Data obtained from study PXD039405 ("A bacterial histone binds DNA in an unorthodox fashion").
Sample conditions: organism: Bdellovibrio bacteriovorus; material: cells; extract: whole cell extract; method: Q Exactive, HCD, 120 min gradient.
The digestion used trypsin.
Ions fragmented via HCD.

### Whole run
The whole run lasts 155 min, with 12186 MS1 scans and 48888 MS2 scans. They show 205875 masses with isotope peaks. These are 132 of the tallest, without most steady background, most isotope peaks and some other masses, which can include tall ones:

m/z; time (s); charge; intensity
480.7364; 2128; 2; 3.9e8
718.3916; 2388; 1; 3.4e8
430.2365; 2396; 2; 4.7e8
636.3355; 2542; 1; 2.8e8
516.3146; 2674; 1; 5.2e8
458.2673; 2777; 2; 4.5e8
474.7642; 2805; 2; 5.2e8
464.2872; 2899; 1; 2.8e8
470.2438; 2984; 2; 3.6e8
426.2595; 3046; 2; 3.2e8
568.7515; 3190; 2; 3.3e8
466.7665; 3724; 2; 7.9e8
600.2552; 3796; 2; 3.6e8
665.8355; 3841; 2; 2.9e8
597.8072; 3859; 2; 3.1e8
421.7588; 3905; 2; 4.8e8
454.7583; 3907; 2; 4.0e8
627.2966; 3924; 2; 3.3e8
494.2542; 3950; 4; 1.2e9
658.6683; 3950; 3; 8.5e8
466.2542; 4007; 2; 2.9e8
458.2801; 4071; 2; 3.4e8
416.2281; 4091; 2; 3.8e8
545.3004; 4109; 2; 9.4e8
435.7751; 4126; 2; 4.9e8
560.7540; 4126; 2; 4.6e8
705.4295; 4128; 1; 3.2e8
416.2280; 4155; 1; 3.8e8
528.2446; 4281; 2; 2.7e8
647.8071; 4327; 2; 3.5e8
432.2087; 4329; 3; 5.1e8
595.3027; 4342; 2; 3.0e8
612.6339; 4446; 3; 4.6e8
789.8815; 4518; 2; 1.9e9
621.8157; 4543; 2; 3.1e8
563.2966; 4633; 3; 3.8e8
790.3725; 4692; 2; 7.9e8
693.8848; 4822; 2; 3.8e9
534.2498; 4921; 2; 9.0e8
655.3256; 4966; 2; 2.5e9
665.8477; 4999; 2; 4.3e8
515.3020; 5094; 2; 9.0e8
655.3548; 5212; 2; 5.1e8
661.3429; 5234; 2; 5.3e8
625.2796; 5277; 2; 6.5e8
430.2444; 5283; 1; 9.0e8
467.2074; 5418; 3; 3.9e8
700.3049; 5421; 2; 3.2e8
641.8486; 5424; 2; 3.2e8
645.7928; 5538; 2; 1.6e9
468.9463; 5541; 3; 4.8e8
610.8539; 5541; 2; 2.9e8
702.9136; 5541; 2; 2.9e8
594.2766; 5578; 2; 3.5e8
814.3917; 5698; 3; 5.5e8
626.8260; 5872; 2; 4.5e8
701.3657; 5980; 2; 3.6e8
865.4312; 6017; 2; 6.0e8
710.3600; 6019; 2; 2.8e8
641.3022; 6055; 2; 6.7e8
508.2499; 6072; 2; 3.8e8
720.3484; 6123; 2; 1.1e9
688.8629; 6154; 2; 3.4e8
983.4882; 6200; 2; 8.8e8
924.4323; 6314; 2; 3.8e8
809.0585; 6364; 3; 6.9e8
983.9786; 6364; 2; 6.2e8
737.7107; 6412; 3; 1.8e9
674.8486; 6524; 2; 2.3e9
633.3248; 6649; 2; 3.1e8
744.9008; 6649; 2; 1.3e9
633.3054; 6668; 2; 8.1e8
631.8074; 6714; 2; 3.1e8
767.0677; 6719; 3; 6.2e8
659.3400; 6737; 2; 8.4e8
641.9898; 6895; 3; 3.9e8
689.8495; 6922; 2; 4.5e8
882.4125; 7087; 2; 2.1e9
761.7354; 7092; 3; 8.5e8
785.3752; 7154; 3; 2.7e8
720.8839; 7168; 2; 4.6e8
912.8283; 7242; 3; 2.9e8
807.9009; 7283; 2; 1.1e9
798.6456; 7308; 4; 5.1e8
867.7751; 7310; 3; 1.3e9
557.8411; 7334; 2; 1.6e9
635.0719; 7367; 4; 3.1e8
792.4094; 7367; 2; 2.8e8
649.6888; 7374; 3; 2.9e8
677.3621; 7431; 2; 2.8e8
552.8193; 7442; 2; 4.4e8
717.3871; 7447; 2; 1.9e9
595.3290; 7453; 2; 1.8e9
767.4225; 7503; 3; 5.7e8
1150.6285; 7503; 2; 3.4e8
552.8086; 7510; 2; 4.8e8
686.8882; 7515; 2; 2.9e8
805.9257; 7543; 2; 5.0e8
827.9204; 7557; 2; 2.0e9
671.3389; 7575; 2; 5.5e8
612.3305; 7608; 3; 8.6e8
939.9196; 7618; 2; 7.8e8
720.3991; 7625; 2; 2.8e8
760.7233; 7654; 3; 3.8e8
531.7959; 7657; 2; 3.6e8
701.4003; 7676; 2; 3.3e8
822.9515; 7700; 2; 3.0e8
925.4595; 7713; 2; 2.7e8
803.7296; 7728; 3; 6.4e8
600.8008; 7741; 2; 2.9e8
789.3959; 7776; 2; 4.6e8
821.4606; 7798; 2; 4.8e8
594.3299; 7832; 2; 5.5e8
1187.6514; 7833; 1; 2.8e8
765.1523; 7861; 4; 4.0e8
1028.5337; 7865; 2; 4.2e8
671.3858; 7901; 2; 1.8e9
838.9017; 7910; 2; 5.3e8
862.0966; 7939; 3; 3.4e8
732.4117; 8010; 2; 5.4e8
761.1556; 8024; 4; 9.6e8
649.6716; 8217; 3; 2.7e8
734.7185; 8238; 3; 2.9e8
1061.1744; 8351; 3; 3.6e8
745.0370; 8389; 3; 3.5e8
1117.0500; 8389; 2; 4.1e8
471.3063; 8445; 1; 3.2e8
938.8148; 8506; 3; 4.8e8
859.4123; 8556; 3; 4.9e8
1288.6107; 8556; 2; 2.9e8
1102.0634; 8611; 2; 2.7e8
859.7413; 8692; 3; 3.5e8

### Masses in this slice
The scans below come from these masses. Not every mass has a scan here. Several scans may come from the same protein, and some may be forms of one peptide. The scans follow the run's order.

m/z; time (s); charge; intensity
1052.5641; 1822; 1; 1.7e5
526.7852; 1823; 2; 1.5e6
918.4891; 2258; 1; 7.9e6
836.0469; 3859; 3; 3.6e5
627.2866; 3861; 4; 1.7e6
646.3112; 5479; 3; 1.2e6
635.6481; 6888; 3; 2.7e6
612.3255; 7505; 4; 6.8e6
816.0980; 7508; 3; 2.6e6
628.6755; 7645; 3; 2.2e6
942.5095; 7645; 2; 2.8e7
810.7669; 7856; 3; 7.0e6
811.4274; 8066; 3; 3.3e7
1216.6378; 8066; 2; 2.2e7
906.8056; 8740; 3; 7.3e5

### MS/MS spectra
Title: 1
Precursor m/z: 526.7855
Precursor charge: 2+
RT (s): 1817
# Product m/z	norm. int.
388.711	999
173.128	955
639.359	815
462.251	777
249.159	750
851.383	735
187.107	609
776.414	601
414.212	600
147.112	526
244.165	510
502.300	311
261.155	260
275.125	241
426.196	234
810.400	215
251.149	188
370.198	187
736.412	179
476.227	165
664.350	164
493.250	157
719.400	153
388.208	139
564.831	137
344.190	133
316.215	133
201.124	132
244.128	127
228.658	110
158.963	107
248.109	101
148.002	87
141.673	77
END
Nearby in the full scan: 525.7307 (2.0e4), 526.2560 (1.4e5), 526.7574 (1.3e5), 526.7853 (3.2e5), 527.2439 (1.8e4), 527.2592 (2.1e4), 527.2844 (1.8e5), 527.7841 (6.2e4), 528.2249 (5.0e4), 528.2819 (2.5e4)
Candidates:
1. YIHHLQNK | high, 99%
From: Glycine dehydrogenase (decarboxylating) (gcvP, Q6MPZ6)
Peak assignments:
mz,ion
147.112,y1
244.128,y2-NH3
249.159,a2
251.149,int IH
261.155,y2
275.125,int HH
388.208,int IHH
388.711,y6^2
414.212,b3
493.250,int HLQN
502.300,y4
639.359,y5
664.350,b5
776.414,y6

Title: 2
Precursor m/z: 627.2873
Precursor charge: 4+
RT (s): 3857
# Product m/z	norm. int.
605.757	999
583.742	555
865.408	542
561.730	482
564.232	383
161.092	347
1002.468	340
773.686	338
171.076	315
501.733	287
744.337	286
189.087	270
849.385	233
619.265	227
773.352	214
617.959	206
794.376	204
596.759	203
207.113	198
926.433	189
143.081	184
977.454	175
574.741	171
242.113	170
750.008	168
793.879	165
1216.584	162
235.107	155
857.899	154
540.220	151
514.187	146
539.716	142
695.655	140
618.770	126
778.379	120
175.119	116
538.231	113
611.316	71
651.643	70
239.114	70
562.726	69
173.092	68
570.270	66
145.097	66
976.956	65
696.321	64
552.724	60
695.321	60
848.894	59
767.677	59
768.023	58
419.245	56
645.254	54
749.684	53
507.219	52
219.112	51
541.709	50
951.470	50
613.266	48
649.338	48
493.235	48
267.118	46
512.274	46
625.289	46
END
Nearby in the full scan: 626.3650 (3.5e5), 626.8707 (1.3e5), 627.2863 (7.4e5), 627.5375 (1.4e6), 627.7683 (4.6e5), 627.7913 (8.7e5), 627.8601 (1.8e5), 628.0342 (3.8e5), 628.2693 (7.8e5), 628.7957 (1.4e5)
Candidates:
1. STAYMTHQVFNSHHSETEMLR | high, 99%
From: Glycine dehydrogenase (decarboxylating) (gcvP, Q6MPZ6)
Peak assignments:
mz,ion
145.097,int TA-CO
161.092,a2
171.076,b2-H2O
173.092,int TA
175.119,y1
189.087,b2
207.113,int AY-CO
235.107,int AY
239.114,int TH
242.113,b3-H2O
419.245,y3
501.733,y8^2
570.270,y9^2
617.959,y15^3
649.338,y5
651.643,y16^3
695.321,y17^3
695.655,y17^3 iso1
744.337,y12^2
749.684,y18^3
773.352,y19^3
773.686,y19^3 iso1
778.379,y6
793.879,y13^2
794.376,y13^2 iso1
848.894,y14-H2O^2
849.385,y14-NH3^2
857.899,y14^2
865.408,y7
926.433,y15^2
976.956,y16^2
1002.468,y8

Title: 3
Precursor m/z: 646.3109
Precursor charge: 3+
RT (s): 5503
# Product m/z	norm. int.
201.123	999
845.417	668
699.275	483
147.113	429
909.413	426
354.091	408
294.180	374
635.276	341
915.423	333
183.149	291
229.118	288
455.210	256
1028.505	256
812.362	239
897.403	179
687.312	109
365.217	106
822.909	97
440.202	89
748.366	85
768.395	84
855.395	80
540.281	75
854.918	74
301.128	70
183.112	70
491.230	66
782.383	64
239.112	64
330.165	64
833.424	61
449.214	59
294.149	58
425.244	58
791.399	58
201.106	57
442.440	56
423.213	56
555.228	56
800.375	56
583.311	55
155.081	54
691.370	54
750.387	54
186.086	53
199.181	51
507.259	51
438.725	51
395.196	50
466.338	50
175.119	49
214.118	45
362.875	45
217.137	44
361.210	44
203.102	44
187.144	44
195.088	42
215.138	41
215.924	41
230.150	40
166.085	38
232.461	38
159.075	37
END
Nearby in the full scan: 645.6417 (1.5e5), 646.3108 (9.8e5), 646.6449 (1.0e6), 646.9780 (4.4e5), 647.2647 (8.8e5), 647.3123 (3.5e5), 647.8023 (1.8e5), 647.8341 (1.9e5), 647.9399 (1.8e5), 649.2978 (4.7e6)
Candidates:
1. DLTLTHSM[+15.9949]IPLGSC[+57.0215]TM[+15.9949]K | low, 50%
2. DITLTHSM[+15.9949]IPLGSC[+57.0215]TM[+15.9949]K | low, 50%
The sequence fits with Ile and with Leu.
From: Glycine dehydrogenase (decarboxylating) (gcvP, Q6MPZ6)
Peak assignments for the first candidate:
mz,ion
147.113,y1
187.144,int LT-CO
201.123,a2
215.138,int LT
229.118,b2
230.150,y2-CH4SO
239.112,int TH
294.149,y2
330.165,b3
395.196,y3
423.213,y8-CH4SO^2
425.244,b4-H2O
449.214,b8-H2O^2
455.210,y8^2
491.230,y4-CH4SO
555.228,y4
635.276,y6-CH4SO
699.275,y6
748.366,y7-CH4SO
750.387,b7-H2O
768.395,b7
812.362,y7
822.909,y15-CH4SO^2
845.417,y8-CH4SO
854.918,y15^2
897.403,b8-H2O
909.413,y8
915.423,b8
1028.505,b9

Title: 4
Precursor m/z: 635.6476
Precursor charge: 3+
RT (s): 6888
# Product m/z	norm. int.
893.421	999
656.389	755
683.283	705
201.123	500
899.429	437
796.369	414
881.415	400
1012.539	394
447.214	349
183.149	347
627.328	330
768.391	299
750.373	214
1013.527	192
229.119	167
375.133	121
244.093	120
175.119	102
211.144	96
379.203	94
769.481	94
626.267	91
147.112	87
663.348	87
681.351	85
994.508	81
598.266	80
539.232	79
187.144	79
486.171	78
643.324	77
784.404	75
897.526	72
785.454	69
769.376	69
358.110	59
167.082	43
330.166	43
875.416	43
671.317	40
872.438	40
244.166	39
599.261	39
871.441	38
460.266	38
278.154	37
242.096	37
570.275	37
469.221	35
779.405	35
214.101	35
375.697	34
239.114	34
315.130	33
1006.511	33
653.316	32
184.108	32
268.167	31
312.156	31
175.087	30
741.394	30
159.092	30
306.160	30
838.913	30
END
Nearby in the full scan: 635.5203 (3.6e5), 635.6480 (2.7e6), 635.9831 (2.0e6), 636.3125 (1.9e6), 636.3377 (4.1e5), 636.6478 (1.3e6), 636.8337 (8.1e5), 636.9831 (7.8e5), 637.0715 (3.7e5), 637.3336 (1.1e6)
Candidates:
1. DLTLTHSMIPLGSC[+57.0215]TMK | low, 50%
2. DITLTHSMIPLGSC[+57.0215]TMK | low, 50%
The sequence fits with Ile and with Leu.
From: Glycine dehydrogenase (decarboxylating) (gcvP, Q6MPZ6)
Peak assignments for the first candidate:
mz,ion
147.112,y1
183.149,int IP-CO
201.123,a2
211.144,int IP
229.119,b2
239.114,int TH
268.167,int PLG
278.154,y2
312.156,b3-H2O
330.166,b3
375.697,b7-H2O^2
379.203,y3
447.214,y8^2
469.221,int HSMI
539.232,y4
626.267,y5
663.348,b6-H2O
681.351,b6
683.283,y6
750.373,b7-H2O
768.391,b7
796.369,y7
838.913,y15^2
875.416,y8-H2O
881.415,b8-H2O
893.421,y8
899.429,b8
994.508,b9-H2O
1006.511,y9
Another precursor seems to contribute: QMDQLPVWVR, charge 2, m/z 636.33; its peaks: y1 175.119, b3 375.133, y3 460.266, y5 656.389, y7 897.526

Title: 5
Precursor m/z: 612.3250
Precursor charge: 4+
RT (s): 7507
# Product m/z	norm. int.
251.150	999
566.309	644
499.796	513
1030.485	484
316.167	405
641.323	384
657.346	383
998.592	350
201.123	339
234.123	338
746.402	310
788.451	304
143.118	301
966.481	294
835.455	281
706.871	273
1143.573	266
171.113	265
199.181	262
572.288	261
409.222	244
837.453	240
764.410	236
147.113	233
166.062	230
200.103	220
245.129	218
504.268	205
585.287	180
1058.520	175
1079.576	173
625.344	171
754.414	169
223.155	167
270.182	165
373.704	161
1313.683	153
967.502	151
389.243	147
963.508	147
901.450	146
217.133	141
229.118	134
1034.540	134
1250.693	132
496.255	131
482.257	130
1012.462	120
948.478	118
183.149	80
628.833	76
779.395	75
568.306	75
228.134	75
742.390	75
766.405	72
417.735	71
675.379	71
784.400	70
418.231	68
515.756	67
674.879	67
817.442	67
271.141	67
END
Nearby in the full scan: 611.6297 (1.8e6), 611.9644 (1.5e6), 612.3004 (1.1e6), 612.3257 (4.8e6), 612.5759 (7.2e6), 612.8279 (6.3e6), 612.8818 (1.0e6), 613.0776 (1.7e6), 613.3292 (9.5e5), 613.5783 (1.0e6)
Candidates:
1. LHPFAPTAQAVGLIEM[+15.9949]IHDLEK | high, 99%
From: Glycine dehydrogenase (decarboxylating) (gcvP, Q6MPZ6)
Peak assignments:
mz,ion
143.118,int AV-CO
147.113,y1
171.113,int AV
200.103,int AQ
201.123,int DL-CO
217.133,int PF-CO
223.155,a2
228.134,int AVG
229.118,int DL
245.129,int PF
251.150,b2
270.182,int VGL
271.141,int AQA
316.167,int PFA
373.704,b7-H2O^2
389.243,y3
409.222,b8-H2O^2
418.231,b8^2
482.257,b9^2
504.268,y4
515.756,y8^2
566.309,b5
572.288,y9^2
625.344,y11-CH4SO^2
628.833,y10^2
641.323,y5
657.346,y11^2
674.879,y12-CH4SO^2
675.379,y12-CH4SO^2 iso1
706.871,y12^2
742.390,y13^2
746.402,b7-H2O
754.414,y6
764.410,b7
817.442,b8-H2O
835.455,b8
837.453,y7-CH4SO
901.450,y7
963.508,b9
967.502,y18-H2O^2
1012.462,y8-H2O
1030.485,y8
1034.540,b10
1079.576,y9-CH4SO
1143.573,y9
1313.683,y11

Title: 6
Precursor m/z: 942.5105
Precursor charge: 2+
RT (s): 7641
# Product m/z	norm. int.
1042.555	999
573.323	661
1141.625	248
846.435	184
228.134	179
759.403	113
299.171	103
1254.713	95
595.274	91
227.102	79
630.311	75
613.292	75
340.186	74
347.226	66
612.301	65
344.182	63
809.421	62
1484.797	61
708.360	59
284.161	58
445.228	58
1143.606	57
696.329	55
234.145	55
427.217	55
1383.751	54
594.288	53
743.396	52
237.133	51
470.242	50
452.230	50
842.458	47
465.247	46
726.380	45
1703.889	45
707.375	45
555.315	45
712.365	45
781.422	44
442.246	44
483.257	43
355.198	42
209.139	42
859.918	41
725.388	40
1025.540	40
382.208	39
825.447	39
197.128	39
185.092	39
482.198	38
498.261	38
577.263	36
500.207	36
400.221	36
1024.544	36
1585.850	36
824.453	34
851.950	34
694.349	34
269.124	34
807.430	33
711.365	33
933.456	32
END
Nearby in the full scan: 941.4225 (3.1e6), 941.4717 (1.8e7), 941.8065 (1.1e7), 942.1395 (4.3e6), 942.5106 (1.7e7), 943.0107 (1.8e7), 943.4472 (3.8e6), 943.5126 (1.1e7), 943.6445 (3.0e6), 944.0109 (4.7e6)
Candidates:
1. LNATTELVPVSWPEISK | high, 99%
From: Glycine dehydrogenase (decarboxylating) (gcvP, Q6MPZ6)
Peak assignments:
mz,ion
197.128,int VP
227.102,int PE
228.134,b2
234.145,y2
284.161,int PVS
299.171,b3
340.186,int PEI
344.182,int TEL
347.226,y3
382.208,b4-H2O
400.221,b4
427.217,int PEIS
445.228,int TTEL
470.242,int PVSW
483.257,b5-H2O
555.315,y5-H2O
573.323,y5
612.301,b6-H2O
630.311,b6
725.388,b7-H2O
743.396,b7
759.403,y6
824.453,b8-H2O
842.458,b8
846.435,y7
1024.544,y9-H2O
1025.540,y9-H2O iso1
1042.555,y9
1141.625,y10
1254.713,y11
1383.751,y12
1484.797,y13
1585.850,y14

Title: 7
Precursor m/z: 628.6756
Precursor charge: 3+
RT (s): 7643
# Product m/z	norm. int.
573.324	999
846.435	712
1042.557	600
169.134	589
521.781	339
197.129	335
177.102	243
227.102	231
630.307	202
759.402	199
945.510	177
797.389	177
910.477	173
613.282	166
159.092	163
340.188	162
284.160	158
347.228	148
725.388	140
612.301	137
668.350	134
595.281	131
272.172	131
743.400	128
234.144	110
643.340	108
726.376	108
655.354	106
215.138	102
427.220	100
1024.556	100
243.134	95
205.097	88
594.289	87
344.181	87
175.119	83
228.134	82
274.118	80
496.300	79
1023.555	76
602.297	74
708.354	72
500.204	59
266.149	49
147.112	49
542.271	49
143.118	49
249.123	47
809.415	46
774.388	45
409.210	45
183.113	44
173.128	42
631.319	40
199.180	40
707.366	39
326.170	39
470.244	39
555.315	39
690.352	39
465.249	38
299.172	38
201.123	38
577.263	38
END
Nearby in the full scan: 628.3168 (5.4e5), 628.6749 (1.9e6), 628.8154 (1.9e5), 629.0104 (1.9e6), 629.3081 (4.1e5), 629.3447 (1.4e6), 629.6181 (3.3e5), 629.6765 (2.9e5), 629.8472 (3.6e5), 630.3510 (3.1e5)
The same neutral mass as scan 6, at another charge and at about the same time. Shared peaks include that scan's b6, b7, y2, y3, y5, y6, y7 and y9.
Candidates:
1. LNATTELVPVSWPEISK | high, 99%
From: Glycine dehydrogenase (decarboxylating) (gcvP, Q6MPZ6)
Peak assignments:
mz,ion
147.112,y1
159.092,W immonium
169.134,int VP-CO
173.128,int IS-CO
183.113,int IS-H2O
197.129,int VP
201.123,int IS
215.138,int EL-CO
227.102,int PE
228.134,b2
234.144,y2
243.134,int EL
266.149,int PVS-H2O
274.118,int SW
284.160,int PVS
299.172,b3
326.170,int TEL-H2O
340.188,int PEI
344.181,int TEL
347.228,y3
427.220,int PEIS
521.781,y9^2
555.315,y5-H2O
573.324,y5
612.301,b6-H2O
613.282,b6-NH3
630.307,b6
725.388,b7-H2O
743.400,b7
759.402,y6
846.435,y7
945.510,y8
1042.557,y9

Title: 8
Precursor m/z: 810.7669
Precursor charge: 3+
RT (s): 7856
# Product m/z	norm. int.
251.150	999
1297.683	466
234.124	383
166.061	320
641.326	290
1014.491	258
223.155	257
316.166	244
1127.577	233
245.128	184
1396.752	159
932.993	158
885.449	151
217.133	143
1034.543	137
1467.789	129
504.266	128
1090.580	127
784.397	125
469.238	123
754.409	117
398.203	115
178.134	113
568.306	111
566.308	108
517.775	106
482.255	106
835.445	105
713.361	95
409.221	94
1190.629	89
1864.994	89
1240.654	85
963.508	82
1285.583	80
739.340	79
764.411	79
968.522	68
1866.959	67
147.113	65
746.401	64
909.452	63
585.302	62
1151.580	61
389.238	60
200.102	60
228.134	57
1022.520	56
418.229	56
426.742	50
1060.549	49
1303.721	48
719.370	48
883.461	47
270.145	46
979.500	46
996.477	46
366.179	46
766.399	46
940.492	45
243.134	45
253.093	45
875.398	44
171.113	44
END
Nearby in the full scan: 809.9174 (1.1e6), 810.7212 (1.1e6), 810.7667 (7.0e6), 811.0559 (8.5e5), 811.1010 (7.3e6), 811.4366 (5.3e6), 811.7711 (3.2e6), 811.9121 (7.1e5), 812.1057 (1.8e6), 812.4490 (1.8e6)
Against scan 5, the neutral mass is about 15.99 Da lighter. The peaks in common include scan 5's b9, b9^2, b10, y1, y3, y4, y5 and y6. Shifted by that mass: scan 5's y7 to 885.449, y8 to 1014.491, y9 to 1127.577, y11 to 1297.683.
Candidates:
1. LHPFAPTAQAVGLIEMIHDLEK | high, 99%
From: Glycine dehydrogenase (decarboxylating) (gcvP, Q6MPZ6)
Peak assignments:
mz,ion
147.113,y1
171.113,int AV
200.102,int AQ
217.133,int PF-CO
223.155,a2
228.134,int AVG
243.134,int IE
245.128,int PF
251.150,b2
253.093,int HD
270.145,int APT
316.166,int PFA
366.179,int IHD
389.238,y3
398.203,int PTAQ
409.221,b8-H2O^2
418.229,b8^2
469.238,int PTAQA
482.255,b9^2
504.266,y4
517.775,b10^2
566.308,b5
568.306,int PTAQAV
585.302,int PFAPTA
641.326,y5
746.401,b7-H2O
754.409,y6
764.411,b7
835.445,b8
885.449,y7
932.993,y17^2
963.508,b9
968.522,y18^2
996.477,y8-H2O
1014.491,y8
1034.543,b10
1090.580,y20^2
1127.577,y9
1190.629,b12
1240.654,y10
1297.683,y11
1303.721,b13
1396.752,y12
1467.789,y13
1864.994,y17

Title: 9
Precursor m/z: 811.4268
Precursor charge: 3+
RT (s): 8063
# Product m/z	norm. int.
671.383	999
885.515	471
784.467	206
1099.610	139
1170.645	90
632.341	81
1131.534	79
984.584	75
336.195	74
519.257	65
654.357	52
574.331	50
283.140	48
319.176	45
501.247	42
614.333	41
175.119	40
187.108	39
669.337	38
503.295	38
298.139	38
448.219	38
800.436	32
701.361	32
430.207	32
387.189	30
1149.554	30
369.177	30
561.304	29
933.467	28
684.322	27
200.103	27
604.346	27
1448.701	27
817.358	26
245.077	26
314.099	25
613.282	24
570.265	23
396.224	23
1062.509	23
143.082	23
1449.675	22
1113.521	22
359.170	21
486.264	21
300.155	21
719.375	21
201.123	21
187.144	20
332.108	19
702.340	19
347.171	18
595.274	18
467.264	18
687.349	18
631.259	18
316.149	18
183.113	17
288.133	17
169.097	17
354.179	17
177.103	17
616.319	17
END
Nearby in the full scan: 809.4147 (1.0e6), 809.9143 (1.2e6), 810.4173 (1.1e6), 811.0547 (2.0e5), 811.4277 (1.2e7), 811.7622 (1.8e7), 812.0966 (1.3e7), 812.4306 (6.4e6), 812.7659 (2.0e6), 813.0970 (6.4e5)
Candidates:
1. AAGFTALSVDESLADVTLPANLTR | high, 99%
From: Glycine dehydrogenase (decarboxylating) (gcvP, Q6MPZ6)
Peak assignments:
mz,ion
143.082,b2
169.097,int PA
175.119,y1
183.113,int LS-H2O
187.108,int SV
200.103,b3
201.123,int LS
245.077,int DE
283.140,int PAN
298.139,int DVT-H2O
300.155,int LAD
314.099,int DES-H2O
316.149,int DVT
319.176,a4
332.108,int DES
336.195,y6^2
347.171,b4
387.189,int SLAD
396.224,int LPAN
430.207,b5-H2O
448.219,b5
486.264,y4-NH3
501.247,b6-H2O
503.295,y4
519.257,b6
574.331,y5
604.346,a7
614.333,b7-H2O
632.341,b7
654.357,y6-NH3
671.383,y6
701.361,b8-H2O
719.375,b8
784.467,y7
800.436,b9-H2O
885.515,y8
933.467,b10
984.584,y9
1062.509,b11
1099.610,y10
1131.534,b12-H2O
1170.645,y11
1448.701,b15

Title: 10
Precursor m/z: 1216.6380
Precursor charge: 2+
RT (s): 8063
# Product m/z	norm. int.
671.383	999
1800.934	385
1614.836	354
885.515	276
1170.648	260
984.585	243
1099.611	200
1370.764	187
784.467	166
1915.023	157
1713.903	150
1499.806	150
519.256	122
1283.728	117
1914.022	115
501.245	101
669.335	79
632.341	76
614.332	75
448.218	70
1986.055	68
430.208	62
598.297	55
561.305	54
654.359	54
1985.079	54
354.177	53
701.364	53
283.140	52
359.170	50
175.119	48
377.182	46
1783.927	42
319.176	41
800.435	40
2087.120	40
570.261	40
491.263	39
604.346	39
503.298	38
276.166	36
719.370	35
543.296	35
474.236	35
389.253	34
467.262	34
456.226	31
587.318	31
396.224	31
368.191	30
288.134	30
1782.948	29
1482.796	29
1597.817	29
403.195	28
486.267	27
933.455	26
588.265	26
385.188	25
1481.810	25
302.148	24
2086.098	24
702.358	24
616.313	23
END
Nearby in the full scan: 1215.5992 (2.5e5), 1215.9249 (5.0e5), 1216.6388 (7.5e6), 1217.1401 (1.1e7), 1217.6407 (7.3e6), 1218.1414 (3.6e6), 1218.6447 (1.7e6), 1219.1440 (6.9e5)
Same neutral mass as scan 9, at another charge and at about the same time. Shared peaks include scan 9's y1, y4, y6, y7, y8, y9, y10 and y11.
Candidates:
1. AAGFTALSVDESLADVTLPANLTR | high, 99%
From: Glycine dehydrogenase (decarboxylating) (gcvP, Q6MPZ6)
Peak assignments:
mz,ion
175.119,y1
276.166,y2
283.140,int PAN
377.182,int AGFT
389.253,y3
396.224,int LPAN
430.208,b5-H2O
448.218,b5
486.267,y4-NH3
491.263,a6
501.245,b6-H2O
503.298,y4
519.256,b6
604.346,a7
614.332,b7-H2O
632.341,b7
654.359,y6-NH3
671.383,y6
701.364,b8-H2O
719.370,b8
784.467,y7
800.435,b9-H2O
885.515,y8
984.585,y9
1099.611,y10
1170.648,y11
1283.728,y12
1370.764,y13
1499.806,y14
1597.817,y15-NH3
1614.836,y15
1713.903,y16
1800.934,y17
1914.022,y18
1915.023,y18 iso1
2086.098,y20

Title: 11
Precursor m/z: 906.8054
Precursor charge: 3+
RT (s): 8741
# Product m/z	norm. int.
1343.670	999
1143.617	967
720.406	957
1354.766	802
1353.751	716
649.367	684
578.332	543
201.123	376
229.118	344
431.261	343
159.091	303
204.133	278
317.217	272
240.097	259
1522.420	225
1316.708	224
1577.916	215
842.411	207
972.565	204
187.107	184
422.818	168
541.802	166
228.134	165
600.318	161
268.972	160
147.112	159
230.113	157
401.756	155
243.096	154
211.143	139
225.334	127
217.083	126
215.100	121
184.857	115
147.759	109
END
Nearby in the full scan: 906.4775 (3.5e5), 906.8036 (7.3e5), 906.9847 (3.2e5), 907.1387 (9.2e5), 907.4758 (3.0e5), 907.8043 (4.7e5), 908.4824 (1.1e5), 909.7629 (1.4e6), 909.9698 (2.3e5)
Candidates:
1. LGVSLNEATTLEDVEQIWAAFNLGK | fairly high, 90%
From: Glycine dehydrogenase (decarboxylating) (gcvP, Q6MPZ6)
Peak assignments:
mz,ion
147.112,y1
159.091,W immonium
187.107,y2-NH3
201.123,int SL
204.133,y2
228.134,int LN
229.118,int VE
317.217,y3
431.261,y4
578.332,y5
649.367,y6
720.406,y7
1343.670,b13

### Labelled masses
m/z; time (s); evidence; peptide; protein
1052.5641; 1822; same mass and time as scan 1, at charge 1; YIHHLQNK; gcvP
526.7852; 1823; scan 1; YIHHLQNK; gcvP
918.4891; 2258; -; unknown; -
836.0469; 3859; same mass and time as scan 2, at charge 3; STAYMTHQVFNSHHSETEMLR; gcvP
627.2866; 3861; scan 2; STAYMTHQVFNSHHSETEMLR; gcvP
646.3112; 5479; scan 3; DLTLTHSM[+15.9949]IPLGSC[+57.0215]TM[+15.9949]K (I or L uncertain); gcvP
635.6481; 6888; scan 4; DLTLTHSMIPLGSC[+57.0215]TMK (I or L uncertain); gcvP
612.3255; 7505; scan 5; LHPFAPTAQAVGLIEM[+15.9949]IHDLEK; gcvP
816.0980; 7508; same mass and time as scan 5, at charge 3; LHPFAPTAQAVGLIEM[+15.9949]IHDLEK; gcvP
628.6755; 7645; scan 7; LNATTELVPVSWPEISK; gcvP
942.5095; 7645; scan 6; LNATTELVPVSWPEISK; gcvP
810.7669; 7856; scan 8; LHPFAPTAQAVGLIEMIHDLEK; gcvP
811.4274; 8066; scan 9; AAGFTALSVDESLADVTLPANLTR; gcvP
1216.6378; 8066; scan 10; AAGFTALSVDESLADVTLPANLTR; gcvP
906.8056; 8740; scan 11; LGVSLNEATTLEDVEQIWAAFNLGK; gcvP

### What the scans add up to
- Scans 1, 2, 3, 4, 5, 6, 7, 8, 9, 10 and 11: 7 peptides of Glycine dehydrogenase (decarboxylating) (gcvP, Q6MPZ6). These scans cover residues 418-551 of its 958 residues.